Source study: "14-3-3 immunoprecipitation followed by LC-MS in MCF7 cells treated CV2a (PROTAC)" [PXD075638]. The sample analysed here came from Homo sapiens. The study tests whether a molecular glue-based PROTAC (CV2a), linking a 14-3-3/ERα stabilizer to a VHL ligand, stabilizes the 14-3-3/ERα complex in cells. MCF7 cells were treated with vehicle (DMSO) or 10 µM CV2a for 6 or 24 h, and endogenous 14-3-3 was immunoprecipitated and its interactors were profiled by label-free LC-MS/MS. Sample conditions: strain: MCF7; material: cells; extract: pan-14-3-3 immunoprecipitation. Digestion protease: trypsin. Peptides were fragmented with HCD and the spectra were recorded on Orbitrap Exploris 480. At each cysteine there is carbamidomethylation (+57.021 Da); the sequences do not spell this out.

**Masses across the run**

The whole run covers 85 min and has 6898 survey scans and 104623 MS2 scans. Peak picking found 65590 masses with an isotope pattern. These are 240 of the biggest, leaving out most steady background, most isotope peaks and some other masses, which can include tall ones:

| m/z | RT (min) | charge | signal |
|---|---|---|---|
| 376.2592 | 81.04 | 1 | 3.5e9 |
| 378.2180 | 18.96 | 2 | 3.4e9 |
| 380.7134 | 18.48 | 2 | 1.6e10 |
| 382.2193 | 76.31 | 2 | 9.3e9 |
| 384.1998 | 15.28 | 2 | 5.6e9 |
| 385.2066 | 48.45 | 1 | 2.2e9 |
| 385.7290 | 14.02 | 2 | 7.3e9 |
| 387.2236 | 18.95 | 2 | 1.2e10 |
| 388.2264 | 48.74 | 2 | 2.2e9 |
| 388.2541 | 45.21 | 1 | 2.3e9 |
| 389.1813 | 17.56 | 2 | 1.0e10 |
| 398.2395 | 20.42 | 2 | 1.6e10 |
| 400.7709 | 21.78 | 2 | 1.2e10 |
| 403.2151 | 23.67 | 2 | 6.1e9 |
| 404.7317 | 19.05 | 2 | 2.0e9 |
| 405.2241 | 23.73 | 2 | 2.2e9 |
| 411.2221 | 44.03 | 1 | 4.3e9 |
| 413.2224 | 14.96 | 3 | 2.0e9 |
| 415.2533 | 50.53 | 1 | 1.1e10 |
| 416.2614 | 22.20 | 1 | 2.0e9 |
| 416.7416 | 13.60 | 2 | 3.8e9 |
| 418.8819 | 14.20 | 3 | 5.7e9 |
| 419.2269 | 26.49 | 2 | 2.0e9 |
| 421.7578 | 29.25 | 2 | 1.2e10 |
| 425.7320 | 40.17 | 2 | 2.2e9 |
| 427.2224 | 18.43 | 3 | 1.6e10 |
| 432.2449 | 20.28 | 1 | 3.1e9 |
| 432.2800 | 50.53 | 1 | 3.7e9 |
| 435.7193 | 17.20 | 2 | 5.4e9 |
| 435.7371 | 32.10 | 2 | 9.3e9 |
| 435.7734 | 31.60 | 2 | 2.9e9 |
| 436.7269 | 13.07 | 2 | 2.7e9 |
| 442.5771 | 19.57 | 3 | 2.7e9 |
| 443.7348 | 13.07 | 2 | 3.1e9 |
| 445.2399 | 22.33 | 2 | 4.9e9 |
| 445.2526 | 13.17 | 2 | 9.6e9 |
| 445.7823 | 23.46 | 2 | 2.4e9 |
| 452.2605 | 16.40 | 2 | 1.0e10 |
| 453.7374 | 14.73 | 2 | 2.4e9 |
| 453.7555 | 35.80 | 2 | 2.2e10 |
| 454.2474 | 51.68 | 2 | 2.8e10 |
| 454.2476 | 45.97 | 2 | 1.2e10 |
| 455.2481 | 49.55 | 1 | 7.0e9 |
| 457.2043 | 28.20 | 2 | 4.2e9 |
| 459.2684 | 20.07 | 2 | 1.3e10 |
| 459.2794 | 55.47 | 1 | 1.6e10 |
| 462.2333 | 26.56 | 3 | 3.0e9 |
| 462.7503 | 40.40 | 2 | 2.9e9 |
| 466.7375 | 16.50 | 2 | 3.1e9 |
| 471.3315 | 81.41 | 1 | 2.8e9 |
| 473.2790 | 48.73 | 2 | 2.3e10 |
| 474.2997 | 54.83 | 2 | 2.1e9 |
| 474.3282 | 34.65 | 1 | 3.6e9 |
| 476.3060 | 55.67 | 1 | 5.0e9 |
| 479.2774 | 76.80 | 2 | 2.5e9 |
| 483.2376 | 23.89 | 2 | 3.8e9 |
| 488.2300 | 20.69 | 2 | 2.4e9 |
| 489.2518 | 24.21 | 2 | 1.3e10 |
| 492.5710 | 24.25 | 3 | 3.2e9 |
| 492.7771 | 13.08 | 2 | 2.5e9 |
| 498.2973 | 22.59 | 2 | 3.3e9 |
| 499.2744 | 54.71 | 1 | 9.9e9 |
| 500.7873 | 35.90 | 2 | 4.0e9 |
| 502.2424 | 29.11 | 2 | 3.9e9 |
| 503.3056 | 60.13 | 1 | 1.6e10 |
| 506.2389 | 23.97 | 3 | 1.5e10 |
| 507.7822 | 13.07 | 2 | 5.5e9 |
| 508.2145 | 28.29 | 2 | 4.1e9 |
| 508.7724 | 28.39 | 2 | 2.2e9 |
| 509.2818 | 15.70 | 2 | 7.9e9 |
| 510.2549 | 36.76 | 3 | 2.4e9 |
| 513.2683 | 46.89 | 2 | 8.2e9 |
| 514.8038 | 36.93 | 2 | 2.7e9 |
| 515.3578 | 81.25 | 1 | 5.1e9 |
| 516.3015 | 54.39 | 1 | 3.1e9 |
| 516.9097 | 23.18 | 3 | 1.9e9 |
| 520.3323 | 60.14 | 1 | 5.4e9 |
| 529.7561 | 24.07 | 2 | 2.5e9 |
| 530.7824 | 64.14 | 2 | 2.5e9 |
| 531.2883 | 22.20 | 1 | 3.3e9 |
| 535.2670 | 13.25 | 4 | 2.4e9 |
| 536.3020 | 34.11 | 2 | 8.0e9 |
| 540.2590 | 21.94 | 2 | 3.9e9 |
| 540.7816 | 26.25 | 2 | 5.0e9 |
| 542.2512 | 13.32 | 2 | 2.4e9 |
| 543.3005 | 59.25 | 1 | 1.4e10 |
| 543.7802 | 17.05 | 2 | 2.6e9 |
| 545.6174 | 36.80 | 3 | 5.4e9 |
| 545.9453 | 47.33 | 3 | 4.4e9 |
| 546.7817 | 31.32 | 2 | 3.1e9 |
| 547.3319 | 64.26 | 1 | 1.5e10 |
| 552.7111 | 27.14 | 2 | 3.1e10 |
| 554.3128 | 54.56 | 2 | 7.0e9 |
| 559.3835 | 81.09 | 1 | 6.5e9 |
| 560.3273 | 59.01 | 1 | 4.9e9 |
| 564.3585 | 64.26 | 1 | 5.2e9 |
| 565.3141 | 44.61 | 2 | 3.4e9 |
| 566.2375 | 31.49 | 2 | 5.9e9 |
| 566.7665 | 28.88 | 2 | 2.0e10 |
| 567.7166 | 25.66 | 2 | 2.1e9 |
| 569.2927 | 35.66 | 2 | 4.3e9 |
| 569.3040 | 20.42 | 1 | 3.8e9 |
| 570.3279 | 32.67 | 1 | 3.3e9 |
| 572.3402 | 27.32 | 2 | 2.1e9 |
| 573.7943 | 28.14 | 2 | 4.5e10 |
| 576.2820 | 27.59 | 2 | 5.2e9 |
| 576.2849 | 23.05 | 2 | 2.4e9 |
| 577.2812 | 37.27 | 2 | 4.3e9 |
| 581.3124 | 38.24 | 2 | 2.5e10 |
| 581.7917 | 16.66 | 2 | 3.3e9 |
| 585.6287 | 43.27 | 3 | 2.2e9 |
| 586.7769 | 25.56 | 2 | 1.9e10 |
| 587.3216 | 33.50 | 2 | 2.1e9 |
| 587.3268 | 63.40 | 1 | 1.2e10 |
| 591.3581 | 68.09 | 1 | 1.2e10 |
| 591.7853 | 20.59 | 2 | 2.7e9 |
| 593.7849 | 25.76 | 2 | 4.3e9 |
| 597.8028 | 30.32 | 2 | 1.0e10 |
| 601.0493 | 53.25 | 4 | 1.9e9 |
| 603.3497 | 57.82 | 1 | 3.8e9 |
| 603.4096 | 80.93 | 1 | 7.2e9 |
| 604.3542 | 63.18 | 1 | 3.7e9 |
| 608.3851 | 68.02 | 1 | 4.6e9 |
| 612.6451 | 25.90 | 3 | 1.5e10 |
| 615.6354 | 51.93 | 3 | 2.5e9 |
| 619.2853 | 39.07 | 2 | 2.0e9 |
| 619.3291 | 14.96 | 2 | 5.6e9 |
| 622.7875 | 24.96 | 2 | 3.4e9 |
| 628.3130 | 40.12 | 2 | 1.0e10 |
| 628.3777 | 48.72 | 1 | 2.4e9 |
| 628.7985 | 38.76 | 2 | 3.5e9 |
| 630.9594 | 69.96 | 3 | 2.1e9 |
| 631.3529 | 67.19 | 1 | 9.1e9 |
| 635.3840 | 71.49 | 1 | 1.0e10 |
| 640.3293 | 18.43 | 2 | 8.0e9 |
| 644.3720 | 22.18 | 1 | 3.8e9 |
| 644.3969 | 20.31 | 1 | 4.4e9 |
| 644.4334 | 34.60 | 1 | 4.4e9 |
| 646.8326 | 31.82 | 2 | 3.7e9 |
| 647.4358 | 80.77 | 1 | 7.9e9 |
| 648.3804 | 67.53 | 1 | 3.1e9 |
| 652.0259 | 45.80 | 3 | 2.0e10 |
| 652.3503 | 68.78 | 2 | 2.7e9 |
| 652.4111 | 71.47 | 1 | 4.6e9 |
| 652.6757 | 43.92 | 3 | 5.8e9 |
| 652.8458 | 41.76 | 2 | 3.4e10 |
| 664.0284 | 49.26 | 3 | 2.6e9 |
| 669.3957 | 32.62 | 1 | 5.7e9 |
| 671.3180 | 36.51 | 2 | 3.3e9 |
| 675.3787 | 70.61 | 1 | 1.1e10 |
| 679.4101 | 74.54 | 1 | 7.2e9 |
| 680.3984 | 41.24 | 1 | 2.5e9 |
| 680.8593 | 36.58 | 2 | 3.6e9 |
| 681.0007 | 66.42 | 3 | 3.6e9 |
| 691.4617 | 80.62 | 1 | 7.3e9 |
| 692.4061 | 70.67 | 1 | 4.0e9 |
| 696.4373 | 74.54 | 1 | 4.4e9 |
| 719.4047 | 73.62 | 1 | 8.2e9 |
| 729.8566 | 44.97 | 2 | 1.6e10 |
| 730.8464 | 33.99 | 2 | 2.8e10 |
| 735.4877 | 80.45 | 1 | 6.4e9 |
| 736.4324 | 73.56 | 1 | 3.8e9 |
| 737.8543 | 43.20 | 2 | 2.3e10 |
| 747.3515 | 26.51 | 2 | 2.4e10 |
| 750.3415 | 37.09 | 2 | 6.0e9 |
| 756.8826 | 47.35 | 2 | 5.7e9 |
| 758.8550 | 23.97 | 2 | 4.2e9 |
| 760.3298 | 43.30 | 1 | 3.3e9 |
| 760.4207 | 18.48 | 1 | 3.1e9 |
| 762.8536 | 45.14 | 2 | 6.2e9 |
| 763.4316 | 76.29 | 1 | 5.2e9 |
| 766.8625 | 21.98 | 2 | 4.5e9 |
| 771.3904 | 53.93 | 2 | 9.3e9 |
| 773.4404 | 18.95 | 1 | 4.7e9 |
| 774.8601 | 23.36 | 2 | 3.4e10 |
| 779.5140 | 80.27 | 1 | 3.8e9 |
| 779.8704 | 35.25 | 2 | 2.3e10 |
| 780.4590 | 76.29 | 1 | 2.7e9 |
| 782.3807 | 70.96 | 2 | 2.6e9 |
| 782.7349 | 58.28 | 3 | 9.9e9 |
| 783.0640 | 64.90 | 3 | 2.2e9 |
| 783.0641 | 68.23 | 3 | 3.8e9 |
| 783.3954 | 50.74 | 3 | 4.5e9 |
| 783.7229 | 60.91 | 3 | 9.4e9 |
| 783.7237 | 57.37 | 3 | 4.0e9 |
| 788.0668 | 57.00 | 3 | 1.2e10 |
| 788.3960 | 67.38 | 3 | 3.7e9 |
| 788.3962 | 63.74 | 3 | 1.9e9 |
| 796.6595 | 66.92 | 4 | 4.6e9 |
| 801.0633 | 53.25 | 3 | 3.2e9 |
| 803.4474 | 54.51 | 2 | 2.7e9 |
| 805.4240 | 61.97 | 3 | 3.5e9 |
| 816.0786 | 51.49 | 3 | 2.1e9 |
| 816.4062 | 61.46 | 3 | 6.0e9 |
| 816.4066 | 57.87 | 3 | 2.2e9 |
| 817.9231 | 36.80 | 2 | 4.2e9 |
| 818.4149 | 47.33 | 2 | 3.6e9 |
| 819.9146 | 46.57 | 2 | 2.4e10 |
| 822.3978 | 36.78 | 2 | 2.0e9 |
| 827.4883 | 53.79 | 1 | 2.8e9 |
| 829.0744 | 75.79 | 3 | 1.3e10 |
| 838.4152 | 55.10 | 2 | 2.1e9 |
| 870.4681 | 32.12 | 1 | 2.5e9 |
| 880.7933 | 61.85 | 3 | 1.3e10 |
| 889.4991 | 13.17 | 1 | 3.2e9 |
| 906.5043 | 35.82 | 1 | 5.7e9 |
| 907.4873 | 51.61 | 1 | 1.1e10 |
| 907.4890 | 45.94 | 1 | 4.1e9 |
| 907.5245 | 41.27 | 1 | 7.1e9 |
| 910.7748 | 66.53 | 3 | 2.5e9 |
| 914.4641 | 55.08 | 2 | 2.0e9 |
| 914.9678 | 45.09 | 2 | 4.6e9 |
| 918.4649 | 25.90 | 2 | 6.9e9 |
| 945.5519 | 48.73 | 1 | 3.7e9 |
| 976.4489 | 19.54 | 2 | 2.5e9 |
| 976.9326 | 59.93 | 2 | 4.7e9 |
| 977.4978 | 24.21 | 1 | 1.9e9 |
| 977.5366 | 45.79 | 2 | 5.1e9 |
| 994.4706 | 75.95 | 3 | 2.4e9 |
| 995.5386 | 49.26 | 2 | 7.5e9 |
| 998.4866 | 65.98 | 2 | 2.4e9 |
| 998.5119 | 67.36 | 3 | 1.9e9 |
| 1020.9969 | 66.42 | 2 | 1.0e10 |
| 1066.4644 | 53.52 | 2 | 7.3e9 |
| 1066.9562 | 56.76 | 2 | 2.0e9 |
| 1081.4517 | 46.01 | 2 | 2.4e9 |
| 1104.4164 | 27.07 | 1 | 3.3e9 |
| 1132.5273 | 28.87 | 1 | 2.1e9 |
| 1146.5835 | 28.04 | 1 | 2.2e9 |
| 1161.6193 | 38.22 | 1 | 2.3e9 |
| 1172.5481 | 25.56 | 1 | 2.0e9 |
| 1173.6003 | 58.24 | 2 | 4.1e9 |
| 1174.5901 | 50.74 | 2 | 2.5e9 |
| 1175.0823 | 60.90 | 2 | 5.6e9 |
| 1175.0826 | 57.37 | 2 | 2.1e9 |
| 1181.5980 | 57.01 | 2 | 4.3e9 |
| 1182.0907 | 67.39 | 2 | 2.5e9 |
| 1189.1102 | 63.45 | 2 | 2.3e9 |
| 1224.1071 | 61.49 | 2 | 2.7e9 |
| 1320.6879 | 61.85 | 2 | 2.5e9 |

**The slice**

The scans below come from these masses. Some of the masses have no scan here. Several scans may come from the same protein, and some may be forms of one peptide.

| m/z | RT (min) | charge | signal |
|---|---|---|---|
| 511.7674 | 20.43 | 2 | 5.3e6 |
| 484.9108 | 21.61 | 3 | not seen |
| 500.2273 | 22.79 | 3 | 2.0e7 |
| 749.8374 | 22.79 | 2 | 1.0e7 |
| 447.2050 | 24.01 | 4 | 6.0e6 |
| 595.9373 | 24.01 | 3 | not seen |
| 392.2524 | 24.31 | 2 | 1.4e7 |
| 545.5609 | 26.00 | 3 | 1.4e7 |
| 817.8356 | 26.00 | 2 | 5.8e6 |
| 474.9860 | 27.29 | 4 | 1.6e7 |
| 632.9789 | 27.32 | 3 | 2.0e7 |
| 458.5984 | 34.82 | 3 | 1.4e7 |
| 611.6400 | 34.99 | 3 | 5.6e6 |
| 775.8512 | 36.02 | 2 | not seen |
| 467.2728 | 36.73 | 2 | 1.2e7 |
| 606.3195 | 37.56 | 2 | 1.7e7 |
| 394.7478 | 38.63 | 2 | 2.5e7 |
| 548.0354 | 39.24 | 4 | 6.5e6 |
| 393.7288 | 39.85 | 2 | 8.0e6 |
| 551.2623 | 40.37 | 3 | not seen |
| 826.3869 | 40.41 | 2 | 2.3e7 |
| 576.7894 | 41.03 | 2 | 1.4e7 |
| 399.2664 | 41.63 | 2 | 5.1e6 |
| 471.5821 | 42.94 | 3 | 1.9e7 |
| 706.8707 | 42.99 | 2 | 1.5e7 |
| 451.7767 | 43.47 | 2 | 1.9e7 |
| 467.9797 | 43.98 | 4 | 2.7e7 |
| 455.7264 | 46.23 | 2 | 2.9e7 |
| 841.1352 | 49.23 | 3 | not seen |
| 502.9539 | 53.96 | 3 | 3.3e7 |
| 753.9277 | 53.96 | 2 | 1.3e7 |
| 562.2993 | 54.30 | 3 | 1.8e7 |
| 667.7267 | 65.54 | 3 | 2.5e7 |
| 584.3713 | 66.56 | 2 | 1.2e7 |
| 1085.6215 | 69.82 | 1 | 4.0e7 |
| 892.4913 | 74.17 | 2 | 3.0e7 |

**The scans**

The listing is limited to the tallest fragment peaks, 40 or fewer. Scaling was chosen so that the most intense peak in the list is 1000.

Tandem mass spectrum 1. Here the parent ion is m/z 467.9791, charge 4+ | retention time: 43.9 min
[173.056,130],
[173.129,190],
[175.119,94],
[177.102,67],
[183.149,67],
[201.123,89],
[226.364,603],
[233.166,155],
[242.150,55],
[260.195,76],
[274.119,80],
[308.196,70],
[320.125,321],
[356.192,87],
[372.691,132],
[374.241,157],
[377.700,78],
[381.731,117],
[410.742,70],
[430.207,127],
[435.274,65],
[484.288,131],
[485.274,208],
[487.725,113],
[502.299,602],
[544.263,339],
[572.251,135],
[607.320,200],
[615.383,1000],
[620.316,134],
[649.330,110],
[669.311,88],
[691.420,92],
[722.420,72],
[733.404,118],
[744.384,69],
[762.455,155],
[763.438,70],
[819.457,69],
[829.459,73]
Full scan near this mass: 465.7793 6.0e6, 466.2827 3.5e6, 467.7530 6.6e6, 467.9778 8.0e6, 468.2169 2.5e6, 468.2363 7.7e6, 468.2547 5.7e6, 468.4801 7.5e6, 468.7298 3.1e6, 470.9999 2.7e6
Peaks accounted for:
  175.119 y(1)
  487.725 b(8)^2+
  544.263 b(9)^2+
  669.311 y(5)
Hits:
* DRPM[+15.9949]EESLLLFEAM[+15.9949]R [probable, 90%]

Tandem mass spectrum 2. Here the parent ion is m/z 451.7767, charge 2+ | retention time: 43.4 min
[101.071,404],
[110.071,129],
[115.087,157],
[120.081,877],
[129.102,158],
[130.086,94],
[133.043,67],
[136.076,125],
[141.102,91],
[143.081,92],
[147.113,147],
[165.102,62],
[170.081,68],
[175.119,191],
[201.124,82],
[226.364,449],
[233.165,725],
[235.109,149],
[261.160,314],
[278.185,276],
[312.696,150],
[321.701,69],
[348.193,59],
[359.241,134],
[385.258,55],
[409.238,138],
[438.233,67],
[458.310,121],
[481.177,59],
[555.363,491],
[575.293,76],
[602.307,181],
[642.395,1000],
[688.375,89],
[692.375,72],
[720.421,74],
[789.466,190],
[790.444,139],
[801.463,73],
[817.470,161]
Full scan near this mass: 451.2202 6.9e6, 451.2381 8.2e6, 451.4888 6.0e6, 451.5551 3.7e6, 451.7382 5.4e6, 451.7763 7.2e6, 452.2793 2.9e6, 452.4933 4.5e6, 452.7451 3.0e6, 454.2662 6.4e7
Peaks accounted for:
  120.081 imm F
  175.119 y(1)
  233.165 a(2)
  235.109 int. FS
  261.160 b(2)
  278.185 y(5)^2+
  312.696 y(6)-H2O^2+
  321.701 y(6)^2+
  348.193 b(3)
  359.241 y(3)
  458.310 y(4)
  555.363 y(5)
  642.395 y(6)
  789.466 y(7)
Hits:
* LFSPVIAR [secure, 99%]

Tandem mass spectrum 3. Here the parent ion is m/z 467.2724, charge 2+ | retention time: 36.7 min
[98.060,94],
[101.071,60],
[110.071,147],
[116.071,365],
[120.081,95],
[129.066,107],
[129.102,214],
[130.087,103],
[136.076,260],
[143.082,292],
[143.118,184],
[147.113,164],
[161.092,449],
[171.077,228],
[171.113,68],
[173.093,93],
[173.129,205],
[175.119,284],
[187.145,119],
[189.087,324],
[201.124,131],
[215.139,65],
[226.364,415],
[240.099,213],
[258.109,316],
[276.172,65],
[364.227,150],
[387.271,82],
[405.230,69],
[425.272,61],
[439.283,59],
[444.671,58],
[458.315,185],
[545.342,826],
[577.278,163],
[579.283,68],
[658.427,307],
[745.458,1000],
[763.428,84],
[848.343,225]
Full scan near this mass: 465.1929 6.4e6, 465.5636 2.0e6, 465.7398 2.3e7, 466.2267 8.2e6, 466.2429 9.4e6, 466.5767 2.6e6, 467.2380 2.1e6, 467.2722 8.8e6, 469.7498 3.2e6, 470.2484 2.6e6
Peaks accounted for:
  161.092 a(2)
  171.077 b(2)-H2O
  173.129 int. SL-CO
  175.119 y(1)
  189.087 b(2)
  201.124 int. SL
  258.109 b(3)-H2O
  364.227 y(7)-H2O^2+
  387.271 y(3)
  545.342 y(5)
  658.427 y(6)
  745.458 y(7)
Hits:
* STSLSALVR [secure, 99%]

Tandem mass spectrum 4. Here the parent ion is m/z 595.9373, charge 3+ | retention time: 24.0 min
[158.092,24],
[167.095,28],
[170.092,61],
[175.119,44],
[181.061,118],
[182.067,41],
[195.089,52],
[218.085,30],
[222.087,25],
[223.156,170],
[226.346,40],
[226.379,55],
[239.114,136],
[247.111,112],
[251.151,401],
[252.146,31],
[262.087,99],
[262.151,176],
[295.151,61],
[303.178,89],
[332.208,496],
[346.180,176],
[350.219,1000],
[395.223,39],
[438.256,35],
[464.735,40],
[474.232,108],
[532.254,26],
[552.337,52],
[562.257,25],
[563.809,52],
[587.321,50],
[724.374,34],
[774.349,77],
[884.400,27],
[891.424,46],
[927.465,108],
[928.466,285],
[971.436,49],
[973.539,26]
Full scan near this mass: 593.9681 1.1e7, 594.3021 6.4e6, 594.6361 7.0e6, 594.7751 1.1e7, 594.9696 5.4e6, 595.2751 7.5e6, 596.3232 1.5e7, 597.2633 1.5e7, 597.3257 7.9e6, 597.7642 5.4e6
Peaks accounted for:
  158.092 y(1)-NH3
  175.119 y(1)
  239.114 b(2)
  262.151 y(2)
  474.232 y(4)
  562.257 y(14)^3+
  587.321 y(5)
  724.374 y(6)
  774.349 y(13)^2+
  884.400 y(7)
  971.436 y(8)
Hits:
* THSFENVSCHLPDSR [secure, 99%]

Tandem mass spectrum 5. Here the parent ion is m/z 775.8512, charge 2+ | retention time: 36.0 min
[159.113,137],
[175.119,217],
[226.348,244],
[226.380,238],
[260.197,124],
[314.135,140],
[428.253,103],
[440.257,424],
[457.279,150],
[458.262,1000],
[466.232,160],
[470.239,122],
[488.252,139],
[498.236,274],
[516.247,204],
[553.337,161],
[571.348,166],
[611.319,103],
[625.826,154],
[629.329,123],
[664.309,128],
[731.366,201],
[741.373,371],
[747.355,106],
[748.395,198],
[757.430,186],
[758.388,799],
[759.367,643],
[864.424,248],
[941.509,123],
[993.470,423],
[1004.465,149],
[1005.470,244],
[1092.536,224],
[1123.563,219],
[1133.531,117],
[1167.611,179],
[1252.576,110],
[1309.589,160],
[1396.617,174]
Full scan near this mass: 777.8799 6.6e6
Peaks accounted for:
  175.119 y(1)
  664.309 y(5)
  864.424 y(7)
  993.470 y(8)
  1092.536 y(9)
  1252.576 y(10)
  1309.589 y(11)
  1396.617 y(12)
Hits:
* GPSGCVESLEVTCR [secure, 99%]

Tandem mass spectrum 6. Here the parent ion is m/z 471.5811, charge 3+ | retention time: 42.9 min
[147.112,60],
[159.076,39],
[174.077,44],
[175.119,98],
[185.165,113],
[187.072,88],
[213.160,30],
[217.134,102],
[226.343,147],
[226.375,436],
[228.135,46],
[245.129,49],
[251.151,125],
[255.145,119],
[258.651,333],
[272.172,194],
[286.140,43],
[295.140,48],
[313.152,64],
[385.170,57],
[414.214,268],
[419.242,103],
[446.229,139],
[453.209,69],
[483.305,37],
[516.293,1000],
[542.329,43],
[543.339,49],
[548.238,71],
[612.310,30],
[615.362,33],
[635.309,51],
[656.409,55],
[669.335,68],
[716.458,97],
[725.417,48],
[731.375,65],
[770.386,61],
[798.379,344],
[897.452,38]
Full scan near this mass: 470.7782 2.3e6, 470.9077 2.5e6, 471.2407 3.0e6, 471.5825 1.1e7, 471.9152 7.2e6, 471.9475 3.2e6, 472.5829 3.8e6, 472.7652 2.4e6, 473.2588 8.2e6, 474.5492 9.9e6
Peaks accounted for:
  159.076 int. TG
  175.119 y(1)
  187.072 int. GE
  217.134 int. PF-CO
  245.129 int. PF
  251.151 b(2)
  255.145 y(2)-NH3
  258.651 y(4)^2+
  272.172 y(2)
  286.140 int. GEV
  385.170 int. PTGE
  414.214 b(3)
  419.242 y(3)
  516.293 y(4)
  612.310 b(5)
  615.362 y(5)
  669.335 b(6)
  770.386 a(7)
  798.379 b(7)
  897.452 b(8)
Hits:
* LHYPTGEVPFPR [secure, 99%]

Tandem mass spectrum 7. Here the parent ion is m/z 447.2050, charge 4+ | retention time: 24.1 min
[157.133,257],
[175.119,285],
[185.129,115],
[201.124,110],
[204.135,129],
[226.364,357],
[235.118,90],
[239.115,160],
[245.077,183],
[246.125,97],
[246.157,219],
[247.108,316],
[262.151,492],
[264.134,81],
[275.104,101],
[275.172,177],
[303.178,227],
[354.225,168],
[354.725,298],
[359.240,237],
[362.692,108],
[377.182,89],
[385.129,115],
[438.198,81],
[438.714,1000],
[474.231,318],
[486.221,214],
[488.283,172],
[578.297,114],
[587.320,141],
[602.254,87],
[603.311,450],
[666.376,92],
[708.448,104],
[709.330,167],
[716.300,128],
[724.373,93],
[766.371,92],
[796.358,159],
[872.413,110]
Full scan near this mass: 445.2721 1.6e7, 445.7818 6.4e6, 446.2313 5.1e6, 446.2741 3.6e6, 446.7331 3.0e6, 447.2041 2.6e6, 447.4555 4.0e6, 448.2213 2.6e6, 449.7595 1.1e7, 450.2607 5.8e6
The same neutral mass as scan 4, at another charge and at about the same time. The peaks in common include scan 4's b(2), y(1), y(2), y(4), y(5) and y(6).
Peaks accounted for:
  175.119 y(1)
  239.115 b(2)
  262.151 y(2)
  362.692 y(6)^2+
  377.182 y(3)
  385.129 int. SCH
  438.198 b(11)^3+
  474.231 y(4)
  486.221 y(8)^2+
  587.320 y(5)
  602.254 b(5)
  716.300 b(6)
  724.373 y(6)
Hits:
* THSFENVSCHLPDSR [secure, 99%]

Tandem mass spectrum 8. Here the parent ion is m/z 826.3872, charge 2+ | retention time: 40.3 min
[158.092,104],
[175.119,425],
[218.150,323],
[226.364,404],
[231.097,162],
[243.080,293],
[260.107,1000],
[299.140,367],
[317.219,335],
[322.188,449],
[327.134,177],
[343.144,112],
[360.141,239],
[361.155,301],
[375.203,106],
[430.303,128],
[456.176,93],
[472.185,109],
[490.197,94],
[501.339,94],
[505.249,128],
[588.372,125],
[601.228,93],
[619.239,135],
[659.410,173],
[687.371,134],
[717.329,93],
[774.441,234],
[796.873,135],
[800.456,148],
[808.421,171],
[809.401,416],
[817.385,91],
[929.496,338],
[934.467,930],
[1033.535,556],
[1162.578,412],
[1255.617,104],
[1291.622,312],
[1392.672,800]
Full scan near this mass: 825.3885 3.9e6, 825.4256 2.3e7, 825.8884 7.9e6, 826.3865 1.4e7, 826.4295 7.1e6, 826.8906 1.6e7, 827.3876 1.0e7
Peaks accounted for:
  218.150 y(2)
  231.097 int. TE
  243.080 b(2)-NH3
  260.107 b(2)
  317.219 y(3)
  343.144 b(3)-H2O
  360.141 int. TEE
  361.155 b(3)
  430.303 y(4)
  472.185 b(4)-H2O
  490.197 b(4)
  501.339 y(5)
  588.372 y(6)
  601.228 b(5)-H2O
  619.239 b(5)
  659.410 y(7)
  774.441 y(8)
  817.385 precursor-H2O^2+
  934.467 y(9)
  1033.535 y(10)
  1162.578 y(11)
  1291.622 y(12)
  1392.672 y(13)
Hits:
* MQTEEVCDASAIVAK [secure, 99%]

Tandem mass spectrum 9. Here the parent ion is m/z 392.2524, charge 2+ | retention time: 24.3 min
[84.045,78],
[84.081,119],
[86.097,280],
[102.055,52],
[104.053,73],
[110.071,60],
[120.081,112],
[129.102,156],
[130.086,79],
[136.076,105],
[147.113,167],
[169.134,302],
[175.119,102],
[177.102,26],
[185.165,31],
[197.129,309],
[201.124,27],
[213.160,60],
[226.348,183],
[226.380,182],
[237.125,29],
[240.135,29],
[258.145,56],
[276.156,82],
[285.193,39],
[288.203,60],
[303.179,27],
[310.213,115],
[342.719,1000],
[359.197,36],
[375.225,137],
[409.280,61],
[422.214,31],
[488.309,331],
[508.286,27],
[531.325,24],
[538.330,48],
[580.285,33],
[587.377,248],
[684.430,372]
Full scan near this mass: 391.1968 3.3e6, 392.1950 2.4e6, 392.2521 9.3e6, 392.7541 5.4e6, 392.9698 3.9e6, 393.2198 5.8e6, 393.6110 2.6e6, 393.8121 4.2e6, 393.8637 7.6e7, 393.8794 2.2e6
Peaks accounted for:
  84.045 imm E-H2O
  84.081 imm K-NH3
  86.097 imm L/I
  102.055 imm E
  129.102 y(1)-H2O
  130.086 y(1)-NH3
  147.113 y(1)
  169.134 a(2)
  185.165 int. VI-CO
  197.129 b(2)
  213.160 int. VI
  258.145 y(2)-H2O
  276.156 y(2)
  310.213 int. PVI
  342.719 y(6)^2+
  375.225 y(3)
  409.280 b(4)
  488.309 y(4)
  587.377 y(5)
  684.430 y(6)
Hits:
* VPVIVEK [probable, 95%]

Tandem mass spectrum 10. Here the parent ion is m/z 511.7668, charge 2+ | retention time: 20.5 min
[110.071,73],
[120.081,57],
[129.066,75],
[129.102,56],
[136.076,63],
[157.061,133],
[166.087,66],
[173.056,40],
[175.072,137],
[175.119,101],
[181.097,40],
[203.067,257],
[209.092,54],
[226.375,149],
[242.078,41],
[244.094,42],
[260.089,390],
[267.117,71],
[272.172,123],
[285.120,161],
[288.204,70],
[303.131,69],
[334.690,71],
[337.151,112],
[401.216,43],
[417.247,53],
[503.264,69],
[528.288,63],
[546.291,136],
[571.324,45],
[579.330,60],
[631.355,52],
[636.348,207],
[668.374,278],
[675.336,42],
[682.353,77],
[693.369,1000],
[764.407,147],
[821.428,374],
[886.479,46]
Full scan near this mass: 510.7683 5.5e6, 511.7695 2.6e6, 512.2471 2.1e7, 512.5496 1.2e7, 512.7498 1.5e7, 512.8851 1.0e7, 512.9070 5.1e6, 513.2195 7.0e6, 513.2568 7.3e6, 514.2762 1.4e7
Peaks accounted for:
  175.119 y(1)
  209.092 b(2)-H2O
  272.172 y(2)
  334.690 y(6)^2+
  337.151 b(3)-H2O
  401.216 y(3)
  571.324 y(5)
  668.374 y(6)
Hits:
* EPQPGLEPR [secure, 99%]

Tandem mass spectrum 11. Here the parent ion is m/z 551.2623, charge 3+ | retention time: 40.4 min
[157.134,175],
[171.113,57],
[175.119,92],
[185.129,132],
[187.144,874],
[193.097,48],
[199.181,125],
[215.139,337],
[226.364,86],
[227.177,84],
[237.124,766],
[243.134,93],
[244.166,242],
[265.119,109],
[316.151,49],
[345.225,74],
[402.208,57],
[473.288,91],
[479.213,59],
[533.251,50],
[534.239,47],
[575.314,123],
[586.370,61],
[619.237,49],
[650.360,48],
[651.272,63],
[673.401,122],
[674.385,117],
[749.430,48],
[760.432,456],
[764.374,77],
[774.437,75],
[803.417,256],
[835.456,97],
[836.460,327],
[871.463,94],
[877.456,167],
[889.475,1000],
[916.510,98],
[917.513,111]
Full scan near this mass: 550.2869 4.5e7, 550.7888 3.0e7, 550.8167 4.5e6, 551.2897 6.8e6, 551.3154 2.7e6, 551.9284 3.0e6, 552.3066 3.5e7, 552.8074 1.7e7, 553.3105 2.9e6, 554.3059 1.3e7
Peaks accounted for:
  619.237 b(5)
  774.437 y(8)
Hits:
* MQTEEVCDASAIVAK [uncertain, 60%]

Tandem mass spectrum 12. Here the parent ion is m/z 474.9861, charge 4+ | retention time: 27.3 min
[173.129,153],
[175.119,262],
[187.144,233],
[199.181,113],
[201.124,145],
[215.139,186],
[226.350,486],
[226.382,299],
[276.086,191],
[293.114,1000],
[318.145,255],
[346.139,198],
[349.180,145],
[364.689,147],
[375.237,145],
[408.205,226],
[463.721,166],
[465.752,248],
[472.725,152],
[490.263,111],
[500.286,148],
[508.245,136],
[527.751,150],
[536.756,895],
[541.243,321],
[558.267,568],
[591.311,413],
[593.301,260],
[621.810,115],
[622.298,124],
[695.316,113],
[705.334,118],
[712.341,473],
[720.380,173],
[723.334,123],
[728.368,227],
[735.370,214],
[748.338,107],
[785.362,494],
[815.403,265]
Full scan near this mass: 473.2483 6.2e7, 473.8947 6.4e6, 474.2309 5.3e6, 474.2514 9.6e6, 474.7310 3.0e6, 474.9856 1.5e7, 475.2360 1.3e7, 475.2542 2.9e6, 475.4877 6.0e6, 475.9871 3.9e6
Peaks accounted for:
  173.129 int. SL-CO
  175.119 y(1)
  201.124 int. SL
  364.689 y(6)^2+
  375.237 y(3)
  408.205 y(7)^2+
  463.721 y(8)-H2O^2+
  472.725 y(8)^2+
  490.263 y(4)
  508.245 y(9)^2+
  527.751 y(10)-H2O^2+
  536.756 y(10)^2+
  541.243 b(4)-NH3
  558.267 b(4)
  591.311 y(5)
  593.301 y(11)^2+
  621.810 y(12)^2+
  695.316 b(6)-NH3
  712.341 b(6)
  728.368 y(6)
  815.403 y(7)
Hits:
* KWENPGLGAESHTDSLR [secure, 99%]

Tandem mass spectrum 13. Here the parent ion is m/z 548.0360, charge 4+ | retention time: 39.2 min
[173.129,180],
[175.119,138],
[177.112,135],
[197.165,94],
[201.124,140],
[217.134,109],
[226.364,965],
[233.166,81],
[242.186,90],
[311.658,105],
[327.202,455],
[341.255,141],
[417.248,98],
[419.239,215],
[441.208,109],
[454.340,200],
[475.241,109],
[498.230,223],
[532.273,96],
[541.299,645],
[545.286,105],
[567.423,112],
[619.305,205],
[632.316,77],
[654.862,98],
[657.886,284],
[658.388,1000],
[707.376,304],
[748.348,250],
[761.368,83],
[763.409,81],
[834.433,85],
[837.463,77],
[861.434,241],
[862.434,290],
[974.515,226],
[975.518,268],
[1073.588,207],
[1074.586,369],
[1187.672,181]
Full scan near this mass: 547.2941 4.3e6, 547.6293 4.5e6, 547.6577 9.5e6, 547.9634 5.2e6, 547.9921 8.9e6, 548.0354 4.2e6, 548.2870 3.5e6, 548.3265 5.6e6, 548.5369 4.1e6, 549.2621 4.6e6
Peaks accounted for:
  175.119 y(1)
  311.658 b(5)^2+
  419.239 y(7)^2+
  441.208 b(7)^2+
  475.241 b(4)
  498.230 b(8)^2+
  541.299 y(9)^2+
  654.862 y(11)^2+
  837.463 y(7)
Hits:
* HISHFMQNIPFPSPQRPR [probable, 90%]

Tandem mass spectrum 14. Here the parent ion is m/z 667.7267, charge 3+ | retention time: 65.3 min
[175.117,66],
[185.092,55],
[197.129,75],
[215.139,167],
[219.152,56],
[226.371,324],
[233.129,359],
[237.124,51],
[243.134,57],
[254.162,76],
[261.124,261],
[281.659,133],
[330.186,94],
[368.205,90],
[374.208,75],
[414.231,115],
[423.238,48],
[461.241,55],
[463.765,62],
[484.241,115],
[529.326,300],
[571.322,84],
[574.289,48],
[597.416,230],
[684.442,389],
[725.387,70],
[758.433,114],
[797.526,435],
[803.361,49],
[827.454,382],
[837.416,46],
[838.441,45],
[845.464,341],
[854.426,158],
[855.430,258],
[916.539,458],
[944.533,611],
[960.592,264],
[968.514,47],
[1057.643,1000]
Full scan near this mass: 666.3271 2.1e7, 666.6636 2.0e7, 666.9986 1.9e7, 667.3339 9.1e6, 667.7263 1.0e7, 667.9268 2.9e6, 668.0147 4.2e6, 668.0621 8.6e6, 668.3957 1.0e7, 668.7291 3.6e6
Peaks accounted for:
  175.117 y(1)
  185.092 int. SP
  197.129 int. PV
  233.129 b(4)^2+
  254.162 b(2)
  261.124 int. PY
  281.659 b(5)^2+
  330.186 b(6)^2+
  368.205 b(3)
  374.208 int. PYL
  414.231 b(8)-H2O^2+
  423.238 b(8)^2+
  461.241 int. PYLS
  463.765 b(9)-H2O^2+
  529.326 y(9)^2+
  684.442 y(6)
  758.433 b(7)
  797.526 y(7)
  827.454 b(8)-H2O
  845.464 b(8)
  916.539 a(9)
  944.533 b(9)
  960.592 y(8)
  1057.643 y(9)
Hits:
* RPNPPPVSVPYLSPLVLR [secure, 99%]

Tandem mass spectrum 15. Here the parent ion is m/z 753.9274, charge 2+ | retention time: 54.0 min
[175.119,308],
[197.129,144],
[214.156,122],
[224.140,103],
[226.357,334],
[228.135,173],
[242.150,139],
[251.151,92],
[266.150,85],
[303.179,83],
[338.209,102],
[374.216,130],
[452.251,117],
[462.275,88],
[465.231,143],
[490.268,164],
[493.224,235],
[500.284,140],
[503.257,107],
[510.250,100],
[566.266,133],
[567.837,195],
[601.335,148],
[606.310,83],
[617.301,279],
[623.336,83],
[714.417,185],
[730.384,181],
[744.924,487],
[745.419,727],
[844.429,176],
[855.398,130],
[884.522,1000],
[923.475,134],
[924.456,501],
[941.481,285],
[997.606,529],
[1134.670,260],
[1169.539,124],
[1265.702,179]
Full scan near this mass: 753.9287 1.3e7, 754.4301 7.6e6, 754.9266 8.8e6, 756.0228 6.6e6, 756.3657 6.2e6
Peaks accounted for:
  175.119 y(1)
  197.129 int. PV
  214.156 a(2)
  224.140 b(2)-H2O
  242.150 b(2)
  251.151 int. HL
  493.224 b(4)-NH3
  500.284 y(4)
  510.250 b(4)
  567.837 y(10)^2+
  601.335 y(5)
  606.310 b(5)-NH3
  623.336 b(5)
  714.417 y(6)
  744.924 precursor-H2O^2+
  745.419 precursor-NH3^2+
  884.522 y(8)
  997.606 y(9)
  1134.670 y(10)
  1265.702 y(11)
Hits:
* QLMHLGLLTPVER [secure, 99%]

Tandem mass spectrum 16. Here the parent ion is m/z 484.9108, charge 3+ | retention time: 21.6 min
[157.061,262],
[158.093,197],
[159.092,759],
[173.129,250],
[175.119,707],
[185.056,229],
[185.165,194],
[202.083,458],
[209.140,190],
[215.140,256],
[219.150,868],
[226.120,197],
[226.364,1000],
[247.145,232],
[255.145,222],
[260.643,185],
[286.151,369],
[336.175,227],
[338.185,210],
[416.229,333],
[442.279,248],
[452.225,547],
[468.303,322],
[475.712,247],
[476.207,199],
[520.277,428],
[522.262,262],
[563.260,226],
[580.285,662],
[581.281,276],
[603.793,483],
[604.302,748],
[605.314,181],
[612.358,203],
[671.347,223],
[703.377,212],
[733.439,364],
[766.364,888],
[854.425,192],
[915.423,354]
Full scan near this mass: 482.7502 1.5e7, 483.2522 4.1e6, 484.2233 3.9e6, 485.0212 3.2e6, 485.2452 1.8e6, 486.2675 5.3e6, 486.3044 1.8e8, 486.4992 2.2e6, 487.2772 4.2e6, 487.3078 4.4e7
Peaks accounted for:
  219.150 a(2)
  247.145 b(2)
  260.643 y(4)^2+
  520.277 y(4)
  522.262 y(8)^2+
  580.285 b(9)-H2O^2+
  603.793 y(9)^2+
  915.423 y(7)
Hits:
* FVYKEEHPFEK [probable, 90%]

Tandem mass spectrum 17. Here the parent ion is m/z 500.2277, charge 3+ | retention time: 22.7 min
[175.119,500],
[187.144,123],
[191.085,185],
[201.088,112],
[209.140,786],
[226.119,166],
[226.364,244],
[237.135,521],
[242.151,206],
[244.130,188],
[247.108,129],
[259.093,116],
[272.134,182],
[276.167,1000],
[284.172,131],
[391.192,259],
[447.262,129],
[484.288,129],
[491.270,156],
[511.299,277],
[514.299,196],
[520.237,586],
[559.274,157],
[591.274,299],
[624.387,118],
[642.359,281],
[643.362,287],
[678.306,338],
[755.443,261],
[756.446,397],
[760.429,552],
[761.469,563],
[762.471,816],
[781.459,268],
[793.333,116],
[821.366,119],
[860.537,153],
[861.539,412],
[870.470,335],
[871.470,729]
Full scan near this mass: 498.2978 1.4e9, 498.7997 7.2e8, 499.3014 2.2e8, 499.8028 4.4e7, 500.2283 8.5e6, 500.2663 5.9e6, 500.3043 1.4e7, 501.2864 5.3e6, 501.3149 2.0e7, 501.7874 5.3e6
Peaks accounted for:
  175.119 y(1)
  276.167 y(2)
  391.192 y(3)
  520.237 y(4)
  559.274 b(5)
  591.274 y(5)
  678.306 y(6)
  793.333 y(7)
  821.366 b(7)
Hits:
* TDKVDFDSAEDTR [secure, 99%]

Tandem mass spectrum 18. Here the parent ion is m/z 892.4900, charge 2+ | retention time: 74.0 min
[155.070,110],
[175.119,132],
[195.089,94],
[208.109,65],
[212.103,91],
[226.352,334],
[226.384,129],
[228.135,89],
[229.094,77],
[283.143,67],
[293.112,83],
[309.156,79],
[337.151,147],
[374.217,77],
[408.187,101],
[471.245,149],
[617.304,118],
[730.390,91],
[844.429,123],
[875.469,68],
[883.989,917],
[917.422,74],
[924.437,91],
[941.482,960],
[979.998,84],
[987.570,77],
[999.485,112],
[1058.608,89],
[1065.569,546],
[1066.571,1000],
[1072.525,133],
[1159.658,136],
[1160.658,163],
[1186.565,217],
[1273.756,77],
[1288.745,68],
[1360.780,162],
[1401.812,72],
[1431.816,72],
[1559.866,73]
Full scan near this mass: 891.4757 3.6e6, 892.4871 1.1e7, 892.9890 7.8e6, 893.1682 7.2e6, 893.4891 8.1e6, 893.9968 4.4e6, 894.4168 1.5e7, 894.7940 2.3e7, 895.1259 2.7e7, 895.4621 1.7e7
Peaks accounted for: nothing assigned
Hits: unidentified

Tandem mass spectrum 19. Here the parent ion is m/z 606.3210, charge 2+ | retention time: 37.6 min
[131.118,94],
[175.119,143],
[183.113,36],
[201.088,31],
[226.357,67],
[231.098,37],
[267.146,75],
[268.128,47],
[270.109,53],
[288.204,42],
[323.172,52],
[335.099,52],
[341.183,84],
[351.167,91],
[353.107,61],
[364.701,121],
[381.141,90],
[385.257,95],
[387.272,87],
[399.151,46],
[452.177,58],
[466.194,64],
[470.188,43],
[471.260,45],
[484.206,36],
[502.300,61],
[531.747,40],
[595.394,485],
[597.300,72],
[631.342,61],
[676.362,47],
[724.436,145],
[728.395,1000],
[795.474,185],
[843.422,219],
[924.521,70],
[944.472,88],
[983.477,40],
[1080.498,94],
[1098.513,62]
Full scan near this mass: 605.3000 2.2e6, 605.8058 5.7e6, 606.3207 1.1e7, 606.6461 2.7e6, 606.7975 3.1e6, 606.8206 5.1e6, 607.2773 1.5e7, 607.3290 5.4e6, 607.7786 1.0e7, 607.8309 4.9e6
Peaks accounted for:
  175.119 y(1)
  270.109 b(3)-H2O
  288.204 y(2)
  385.257 y(3)
  399.151 b(4)-H2O
  470.188 b(5)-H2O
  595.394 y(5)
  724.436 y(6)
  795.474 y(7)
  924.521 y(8)
Hits:
* EGTEAEPLPLR [probable, 90%]

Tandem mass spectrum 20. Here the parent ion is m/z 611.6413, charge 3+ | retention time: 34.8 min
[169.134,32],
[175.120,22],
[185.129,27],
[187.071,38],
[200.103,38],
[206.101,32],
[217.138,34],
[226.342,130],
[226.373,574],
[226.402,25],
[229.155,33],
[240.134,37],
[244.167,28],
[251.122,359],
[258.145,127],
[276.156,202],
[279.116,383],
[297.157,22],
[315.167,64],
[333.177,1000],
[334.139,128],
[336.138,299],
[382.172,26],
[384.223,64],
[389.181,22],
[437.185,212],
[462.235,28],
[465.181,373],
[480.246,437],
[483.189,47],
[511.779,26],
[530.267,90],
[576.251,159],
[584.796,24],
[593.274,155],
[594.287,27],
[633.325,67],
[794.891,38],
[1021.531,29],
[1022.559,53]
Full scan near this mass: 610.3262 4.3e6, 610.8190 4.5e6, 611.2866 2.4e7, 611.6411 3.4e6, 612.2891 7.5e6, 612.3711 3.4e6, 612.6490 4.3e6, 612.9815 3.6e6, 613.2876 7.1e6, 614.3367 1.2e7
Peaks accounted for:
  217.138 a(2)
  244.167 y(2)
  530.267 y(15)^3+
  584.796 y(11)^2+
  633.325 y(12)^2+
  794.891 y(15)^2+
Hits:
* IMPPEPPPDDGKDLSPK [favoured, 70%]

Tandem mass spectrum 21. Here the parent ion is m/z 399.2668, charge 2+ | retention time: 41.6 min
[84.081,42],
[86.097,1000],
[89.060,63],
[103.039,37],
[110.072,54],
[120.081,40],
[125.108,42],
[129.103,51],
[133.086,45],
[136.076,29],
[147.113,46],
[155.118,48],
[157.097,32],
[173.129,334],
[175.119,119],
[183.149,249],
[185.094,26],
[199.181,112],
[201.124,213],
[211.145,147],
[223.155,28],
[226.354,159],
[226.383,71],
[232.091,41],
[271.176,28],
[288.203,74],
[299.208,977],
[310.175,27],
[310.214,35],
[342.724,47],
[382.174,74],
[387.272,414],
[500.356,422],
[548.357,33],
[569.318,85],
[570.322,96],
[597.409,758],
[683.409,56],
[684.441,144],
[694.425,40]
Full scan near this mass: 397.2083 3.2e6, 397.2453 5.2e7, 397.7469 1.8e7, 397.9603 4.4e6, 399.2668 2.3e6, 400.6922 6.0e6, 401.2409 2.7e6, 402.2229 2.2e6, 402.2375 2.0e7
Peaks accounted for:
  86.097 imm L/I
  157.097 int. SP-CO
  173.129 a(2)
  175.119 y(1)
  183.149 int. PL-CO
  185.094 int. SP
  201.124 b(2)
  211.145 int. PL
  271.176 y(2)-NH3
  288.203 y(2)
  299.208 y(5)^2+
  310.214 int. PLV
  342.724 y(6)^2+
  387.272 y(3)
  500.356 y(4)
  597.409 y(5)
  684.441 y(6)
Hits:
* LSPLVLR [secure, 99%]

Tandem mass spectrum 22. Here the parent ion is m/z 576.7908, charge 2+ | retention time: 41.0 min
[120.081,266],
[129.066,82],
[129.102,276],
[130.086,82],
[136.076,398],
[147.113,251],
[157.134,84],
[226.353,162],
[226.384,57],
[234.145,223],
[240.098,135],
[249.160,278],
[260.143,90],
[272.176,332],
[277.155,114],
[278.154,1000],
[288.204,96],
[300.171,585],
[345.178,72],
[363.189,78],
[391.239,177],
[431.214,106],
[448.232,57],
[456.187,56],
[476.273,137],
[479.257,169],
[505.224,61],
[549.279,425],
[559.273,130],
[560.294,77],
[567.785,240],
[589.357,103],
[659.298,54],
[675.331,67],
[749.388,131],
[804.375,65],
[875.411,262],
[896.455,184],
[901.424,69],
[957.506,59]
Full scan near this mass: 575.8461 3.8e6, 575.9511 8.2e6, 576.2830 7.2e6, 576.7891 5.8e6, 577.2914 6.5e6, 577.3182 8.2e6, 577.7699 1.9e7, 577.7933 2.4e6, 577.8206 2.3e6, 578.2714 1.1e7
Peaks accounted for:
  120.081 imm F
  129.102 y(1)-H2O
  130.086 y(1)-NH3
  147.113 y(1)
  234.145 y(2)
  240.098 b(2)-NH3
  345.178 y(3)-H2O
  363.189 y(3)
  476.273 y(4)
  567.785 precursor-H2O^2+
  589.357 y(5)
  659.298 b(5)-H2O
  749.388 y(6)
  896.455 y(7)
  901.424 b(7)-H2O
Hits:
* QQFCILESK [secure, 99%]
Probably mixed in: YLAEVAAGDDK, charge 2, m/z 576.28; its peaks: b(2) 277.155, y(5) 505.224, y(7) 675.331, y(8) 804.375, y(9) 875.411

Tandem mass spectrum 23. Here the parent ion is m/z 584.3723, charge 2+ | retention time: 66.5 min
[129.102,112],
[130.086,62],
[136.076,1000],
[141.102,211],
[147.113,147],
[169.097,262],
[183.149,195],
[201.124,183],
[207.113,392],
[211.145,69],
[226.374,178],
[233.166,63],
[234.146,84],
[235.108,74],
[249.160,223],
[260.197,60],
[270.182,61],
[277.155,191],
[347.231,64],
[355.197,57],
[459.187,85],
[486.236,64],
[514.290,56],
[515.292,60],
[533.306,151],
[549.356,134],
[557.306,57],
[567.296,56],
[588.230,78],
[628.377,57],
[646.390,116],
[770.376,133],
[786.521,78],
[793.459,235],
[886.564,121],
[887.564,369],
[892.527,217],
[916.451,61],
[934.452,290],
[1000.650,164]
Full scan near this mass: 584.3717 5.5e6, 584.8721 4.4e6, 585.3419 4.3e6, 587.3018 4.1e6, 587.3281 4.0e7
Peaks accounted for:
  129.102 y(1)-H2O
  130.086 y(1)-NH3
  141.102 a(2)
  147.113 y(1)
  169.097 b(2)
  260.197 y(2)
  886.564 y(8)
Hits:
* APITDIAIIIK [probable, 90%]

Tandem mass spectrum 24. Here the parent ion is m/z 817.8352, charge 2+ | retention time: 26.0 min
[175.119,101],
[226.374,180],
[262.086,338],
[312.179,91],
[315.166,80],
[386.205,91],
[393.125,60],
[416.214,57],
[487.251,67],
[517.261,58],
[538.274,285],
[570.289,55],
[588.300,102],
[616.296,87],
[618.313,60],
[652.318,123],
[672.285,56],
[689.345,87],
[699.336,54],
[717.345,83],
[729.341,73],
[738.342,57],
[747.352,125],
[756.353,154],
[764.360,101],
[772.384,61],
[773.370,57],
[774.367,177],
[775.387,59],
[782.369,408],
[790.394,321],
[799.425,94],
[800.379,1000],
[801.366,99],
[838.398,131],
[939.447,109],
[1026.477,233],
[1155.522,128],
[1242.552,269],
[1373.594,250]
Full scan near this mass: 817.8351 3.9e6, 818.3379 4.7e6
Peaks accounted for:
  175.119 y(1)
  262.086 b(2)
  312.179 y(2)
  393.125 b(3)
  538.274 y(4)
  652.318 y(5)
  838.398 y(6)
  939.447 y(7)
  1026.477 y(8)
  1155.522 y(9)
  1242.552 y(10)
  1373.594 y(11)
Hits:
* TCMSESTWNPEHR [secure, 99%]

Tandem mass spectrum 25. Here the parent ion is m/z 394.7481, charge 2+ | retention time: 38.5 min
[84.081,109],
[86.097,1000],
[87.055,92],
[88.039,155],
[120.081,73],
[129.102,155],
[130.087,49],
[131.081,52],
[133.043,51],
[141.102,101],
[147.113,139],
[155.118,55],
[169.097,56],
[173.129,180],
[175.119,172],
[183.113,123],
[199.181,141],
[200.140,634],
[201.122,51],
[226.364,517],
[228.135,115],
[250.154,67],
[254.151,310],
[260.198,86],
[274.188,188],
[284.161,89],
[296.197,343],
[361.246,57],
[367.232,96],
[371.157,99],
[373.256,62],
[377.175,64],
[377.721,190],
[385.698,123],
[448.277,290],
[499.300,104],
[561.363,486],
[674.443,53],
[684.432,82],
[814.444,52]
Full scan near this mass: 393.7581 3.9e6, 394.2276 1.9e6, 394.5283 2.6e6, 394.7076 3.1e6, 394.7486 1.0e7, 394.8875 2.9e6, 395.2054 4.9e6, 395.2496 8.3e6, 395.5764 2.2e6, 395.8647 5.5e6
Peaks accounted for:
  84.081 imm K-NH3
  86.097 imm L/I
  87.055 a(1)
  129.102 y(1)-H2O
  130.087 y(1)-NH3
  147.113 y(1)
  173.129 int. LS-CO
  183.113 int. LS-H2O
  200.140 a(2)
  201.122 int. LS
  228.135 b(2)
  260.198 y(2)
  361.246 y(3)
  448.277 y(4)
  561.363 y(5)
  674.443 y(6)
Hits:
* NLLSTLK [favoured, 70%]
* NLISTLK [outside chance, 25%]

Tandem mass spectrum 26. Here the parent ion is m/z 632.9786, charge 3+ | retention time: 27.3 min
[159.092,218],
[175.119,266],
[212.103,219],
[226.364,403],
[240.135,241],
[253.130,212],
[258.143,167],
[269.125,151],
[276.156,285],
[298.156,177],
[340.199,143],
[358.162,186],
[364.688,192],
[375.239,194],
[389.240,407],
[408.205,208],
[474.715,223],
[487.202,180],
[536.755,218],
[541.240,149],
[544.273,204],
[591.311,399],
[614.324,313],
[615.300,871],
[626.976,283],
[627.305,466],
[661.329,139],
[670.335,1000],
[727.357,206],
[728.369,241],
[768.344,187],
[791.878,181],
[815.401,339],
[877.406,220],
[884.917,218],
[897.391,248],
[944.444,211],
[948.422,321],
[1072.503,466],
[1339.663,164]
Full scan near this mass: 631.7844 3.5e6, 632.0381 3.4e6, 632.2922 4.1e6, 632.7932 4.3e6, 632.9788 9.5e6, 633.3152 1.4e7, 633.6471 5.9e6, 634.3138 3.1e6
The same neutral mass as scan 12, in a different charge state and at about the same time. The peaks in common include that scan's y(1), y(3), y(5), y(6), y(6)^2+, y(7), y(7)^2+ and y(10)^2+.
Peaks accounted for:
  159.092 imm W
  175.119 y(1)
  212.103 int. NP
  269.125 int. NPG
  298.156 b(2)-NH3
  364.688 y(6)^2+
  375.239 y(3)
  408.205 y(7)^2+
  536.755 y(10)^2+
  541.240 b(4)-NH3
  591.311 y(5)
  626.976 precursor-H2O^3+
  627.305 precursor-NH3^3+
  661.329 y(13)-H2O^2+
  670.335 y(13)^2+
  727.357 y(14)^2+
  728.369 y(6)
  791.878 y(15)^2+
  815.401 y(7)
  884.917 y(16)^2+
  944.444 y(8)
  1072.503 y(10)
  1339.663 y(13)
Hits:
* KWENPGLGAESHTDSLR [secure, 99%]

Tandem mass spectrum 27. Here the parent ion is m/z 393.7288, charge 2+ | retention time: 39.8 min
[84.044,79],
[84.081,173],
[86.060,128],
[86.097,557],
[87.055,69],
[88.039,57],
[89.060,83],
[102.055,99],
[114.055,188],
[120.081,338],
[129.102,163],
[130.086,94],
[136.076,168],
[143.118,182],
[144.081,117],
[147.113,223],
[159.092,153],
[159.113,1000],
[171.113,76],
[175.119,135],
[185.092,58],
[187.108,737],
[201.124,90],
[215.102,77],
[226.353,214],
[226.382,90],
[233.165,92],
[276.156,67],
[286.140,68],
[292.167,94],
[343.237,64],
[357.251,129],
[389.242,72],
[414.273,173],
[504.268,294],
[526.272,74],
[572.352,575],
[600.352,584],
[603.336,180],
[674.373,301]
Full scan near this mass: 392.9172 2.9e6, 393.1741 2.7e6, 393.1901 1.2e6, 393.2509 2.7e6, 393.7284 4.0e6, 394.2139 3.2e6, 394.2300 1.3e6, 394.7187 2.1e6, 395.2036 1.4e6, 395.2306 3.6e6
Peaks accounted for:
  84.081 imm K-NH3
  86.097 imm L/I
  129.102 y(1)-H2O
  130.086 y(1)-NH3
  147.113 y(1)
  159.092 imm W
  159.113 a(2)
  187.108 b(2)
  292.167 y(5)-NH3^2+
  357.251 y(3)
  414.273 y(4)
  600.352 y(5)
Hits:
* SVWGPLK [probable, 95%]

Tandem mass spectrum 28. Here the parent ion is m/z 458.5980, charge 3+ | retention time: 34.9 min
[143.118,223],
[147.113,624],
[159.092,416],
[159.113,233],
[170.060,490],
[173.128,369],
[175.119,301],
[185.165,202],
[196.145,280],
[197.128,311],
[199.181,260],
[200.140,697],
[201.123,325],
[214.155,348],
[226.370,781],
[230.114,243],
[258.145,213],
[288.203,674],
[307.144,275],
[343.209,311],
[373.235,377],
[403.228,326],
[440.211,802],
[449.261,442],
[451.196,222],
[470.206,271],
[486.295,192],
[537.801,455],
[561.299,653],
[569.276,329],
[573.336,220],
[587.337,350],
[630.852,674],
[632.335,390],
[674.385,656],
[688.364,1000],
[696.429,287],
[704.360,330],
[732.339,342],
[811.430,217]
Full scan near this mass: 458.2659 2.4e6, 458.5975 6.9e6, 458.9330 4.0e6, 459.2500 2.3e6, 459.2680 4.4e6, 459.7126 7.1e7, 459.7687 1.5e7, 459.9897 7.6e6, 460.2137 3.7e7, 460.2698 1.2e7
Peaks accounted for:
  147.113 y(1)
  173.128 a(2)
  201.123 b(2)
  258.145 y(2)-H2O
  486.295 y(4)
  537.801 y(10)^2+
  587.337 y(11)^2+
  630.852 y(12)^2+
  696.429 y(6)
Hits:
* LSVSGPHPLPIEK [secure, 99%]

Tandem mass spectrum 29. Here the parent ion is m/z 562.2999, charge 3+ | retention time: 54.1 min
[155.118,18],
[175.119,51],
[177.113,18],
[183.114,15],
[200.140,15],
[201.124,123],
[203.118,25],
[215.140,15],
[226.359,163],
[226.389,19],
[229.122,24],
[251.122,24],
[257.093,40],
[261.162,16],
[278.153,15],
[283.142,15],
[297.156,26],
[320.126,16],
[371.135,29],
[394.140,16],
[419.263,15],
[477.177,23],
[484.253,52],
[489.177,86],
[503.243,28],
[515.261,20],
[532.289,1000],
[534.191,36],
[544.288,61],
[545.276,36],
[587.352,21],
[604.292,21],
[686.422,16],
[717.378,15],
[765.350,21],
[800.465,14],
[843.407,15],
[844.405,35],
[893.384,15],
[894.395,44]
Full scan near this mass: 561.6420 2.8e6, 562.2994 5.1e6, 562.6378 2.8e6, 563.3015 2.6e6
Peaks accounted for:
  215.140 b(2)
  503.243 y(5)
  545.276 y(10)^2+
  604.292 y(6)
  717.378 y(7)
Hits:
* LTNVPACVLITPGDSK [probable, 90%]

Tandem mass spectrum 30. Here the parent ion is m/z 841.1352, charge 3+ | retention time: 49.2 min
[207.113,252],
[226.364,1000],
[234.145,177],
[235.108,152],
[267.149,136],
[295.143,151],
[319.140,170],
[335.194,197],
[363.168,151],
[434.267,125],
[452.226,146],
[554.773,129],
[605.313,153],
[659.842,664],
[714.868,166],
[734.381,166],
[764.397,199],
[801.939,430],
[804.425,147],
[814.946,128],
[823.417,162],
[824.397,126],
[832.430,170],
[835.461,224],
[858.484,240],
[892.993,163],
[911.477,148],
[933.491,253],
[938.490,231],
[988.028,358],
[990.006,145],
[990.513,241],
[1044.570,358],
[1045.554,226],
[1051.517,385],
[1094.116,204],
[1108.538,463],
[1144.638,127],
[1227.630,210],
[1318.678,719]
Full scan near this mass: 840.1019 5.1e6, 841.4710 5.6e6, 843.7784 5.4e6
Peaks accounted for:
  234.145 y(2)
  335.194 y(3)
  434.267 y(4)
  801.939 b(15)^2+
  835.461 precursor-NH3^3+
  858.484 b(16)^2+
  938.490 b(17)^2+
  988.028 b(18)^2+
  1044.570 b(19)^2+
  1094.116 b(20)^2+
  1144.638 b(21)^2+
Hits:
* RAPPVRPQNSLAVTDICVIVTSK [probable, 90%]
Probably mixed in: SFQPLGPGYGISQSSR, charge 2, m/z 840.92; its peaks: b(2) 235.108, b(3) 363.168, y(7) 734.381, y(10) 1051.517, y(11) 1108.538, y(13) 1318.678

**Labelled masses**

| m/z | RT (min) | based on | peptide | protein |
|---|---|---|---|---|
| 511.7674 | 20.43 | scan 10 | EPQPGLEPR | MAP3K6 |
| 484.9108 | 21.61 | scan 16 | FVYKEEHPFEK | GABARAP |
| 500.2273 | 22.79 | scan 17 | TDKVDFDSAEDTR | DENND4C |
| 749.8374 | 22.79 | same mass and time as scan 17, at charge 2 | TDKVDFDSAEDTR | DENND4C |
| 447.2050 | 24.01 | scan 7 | THSFENVSCHLPDSR | DENND4C |
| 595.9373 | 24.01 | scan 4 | THSFENVSCHLPDSR | DENND4C |
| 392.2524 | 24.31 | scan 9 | VPVIVEK | GABARAP (or a close relative) |
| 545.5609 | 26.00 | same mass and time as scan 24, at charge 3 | TCMSESTWNPEHR | DENND4C |
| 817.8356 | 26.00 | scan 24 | TCMSESTWNPEHR | DENND4C |
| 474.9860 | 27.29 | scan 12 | KWENPGLGAESHTDSLR | LIMA1 |
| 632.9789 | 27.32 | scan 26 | KWENPGLGAESHTDSLR | LIMA1 |
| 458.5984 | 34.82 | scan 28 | LSVSGPHPLPIEK | DENND4C |
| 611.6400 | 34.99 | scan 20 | IMPPEPPPDDGKDLSPK (uncertain) | DENND4C, if the peptide is right |
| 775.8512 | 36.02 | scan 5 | GPSGCVESLEVTCR | QARS1 |
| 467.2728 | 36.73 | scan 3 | STSLSALVR | DENND4C |
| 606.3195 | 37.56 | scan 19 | EGTEAEPLPLR | MAP3K6 |
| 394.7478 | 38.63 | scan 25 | NLLSTLK (I or L uncertain) | DENND4C (or a close relative) |
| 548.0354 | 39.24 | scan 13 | HISHFMQNIPFPSPQRPR | DENND4C |
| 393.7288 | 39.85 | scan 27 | SVWGPLK | MAP3K6 |
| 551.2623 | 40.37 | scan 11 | MQTEEVCDASAIVAK (uncertain) | DENND4C, if the peptide is right |
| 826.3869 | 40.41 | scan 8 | MQTEEVCDASAIVAK | DENND4C |
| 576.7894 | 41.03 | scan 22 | QQFCILESK | PRR11 |
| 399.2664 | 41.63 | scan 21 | LSPLVLR | DENND4C (or a close relative) |
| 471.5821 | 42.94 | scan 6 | LHYPTGEVPFPR | DENND4C |
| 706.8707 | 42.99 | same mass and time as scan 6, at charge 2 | LHYPTGEVPFPR | DENND4C |
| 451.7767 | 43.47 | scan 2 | LFSPVIAR | DENND4C |
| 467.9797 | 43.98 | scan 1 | DRPM[+15.9949]EESLLLFEAM[+15.9949]R | QARS1 |
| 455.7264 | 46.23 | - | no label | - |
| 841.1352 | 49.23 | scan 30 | RAPPVRPQNSLAVTDICVIVTSK | DENND4C |
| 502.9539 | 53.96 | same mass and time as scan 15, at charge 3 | QLMHLGLLTPVER | DENND4C |
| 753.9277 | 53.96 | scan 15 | QLMHLGLLTPVER | DENND4C |
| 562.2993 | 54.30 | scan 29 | LTNVPACVLITPGDSK | PRR11 |
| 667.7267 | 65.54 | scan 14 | RPNPPPVSVPYLSPLVLR | DENND4C |
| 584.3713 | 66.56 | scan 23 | APITDIAIIIK | DENND4C |
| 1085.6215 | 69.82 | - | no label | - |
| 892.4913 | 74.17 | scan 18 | no label | - |

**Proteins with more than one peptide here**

- Scans 1 and 5: 2 peptides of Glutamine--tRNA ligase (QARS1, P47897). These scans cover residues 377-391 and 653-666 of its 775 residues.
- Scans 2, 3, 4, 6, 7, 8, 13, 14, 15, 17, 21, 23, 24, 25, 28 and 30: 15 peptides of DENN domain-containing protein 4C (DENND4C, Q5VZ89). These scans cover residues 41-51, 145-167, 288-300, 335-365, 515-521, 661-673, 949-963, 1097-1124, 1223-1230, 1323-1331, 1445-1456 and 1677-1694 of its 1909 residues. 2 of the peptides could also come from a close relative. Scans 11 and 20 may belong here too.
- Scans 9 and 16: 2 peptides of Gamma-aminobutyric acid receptor-associated protein (GABARAP, O95166). These scans cover residues 3-13 and 29-35 of its 117 residues. 1 of the peptides could also come from a close relative.
- Scans 10, 19 and 27: 3 peptides of Mitogen-activated protein kinase kinase kinase 6 (MAP3K6, O95382). These scans cover residues 54-73 and 736-742 of its 1288 residues.
- Scans 22 and 29: 2 peptides of Proline-rich protein 11 (PRR11, Q96HE9). These scans cover residues 117-125 and 155-170 of its 360 residues.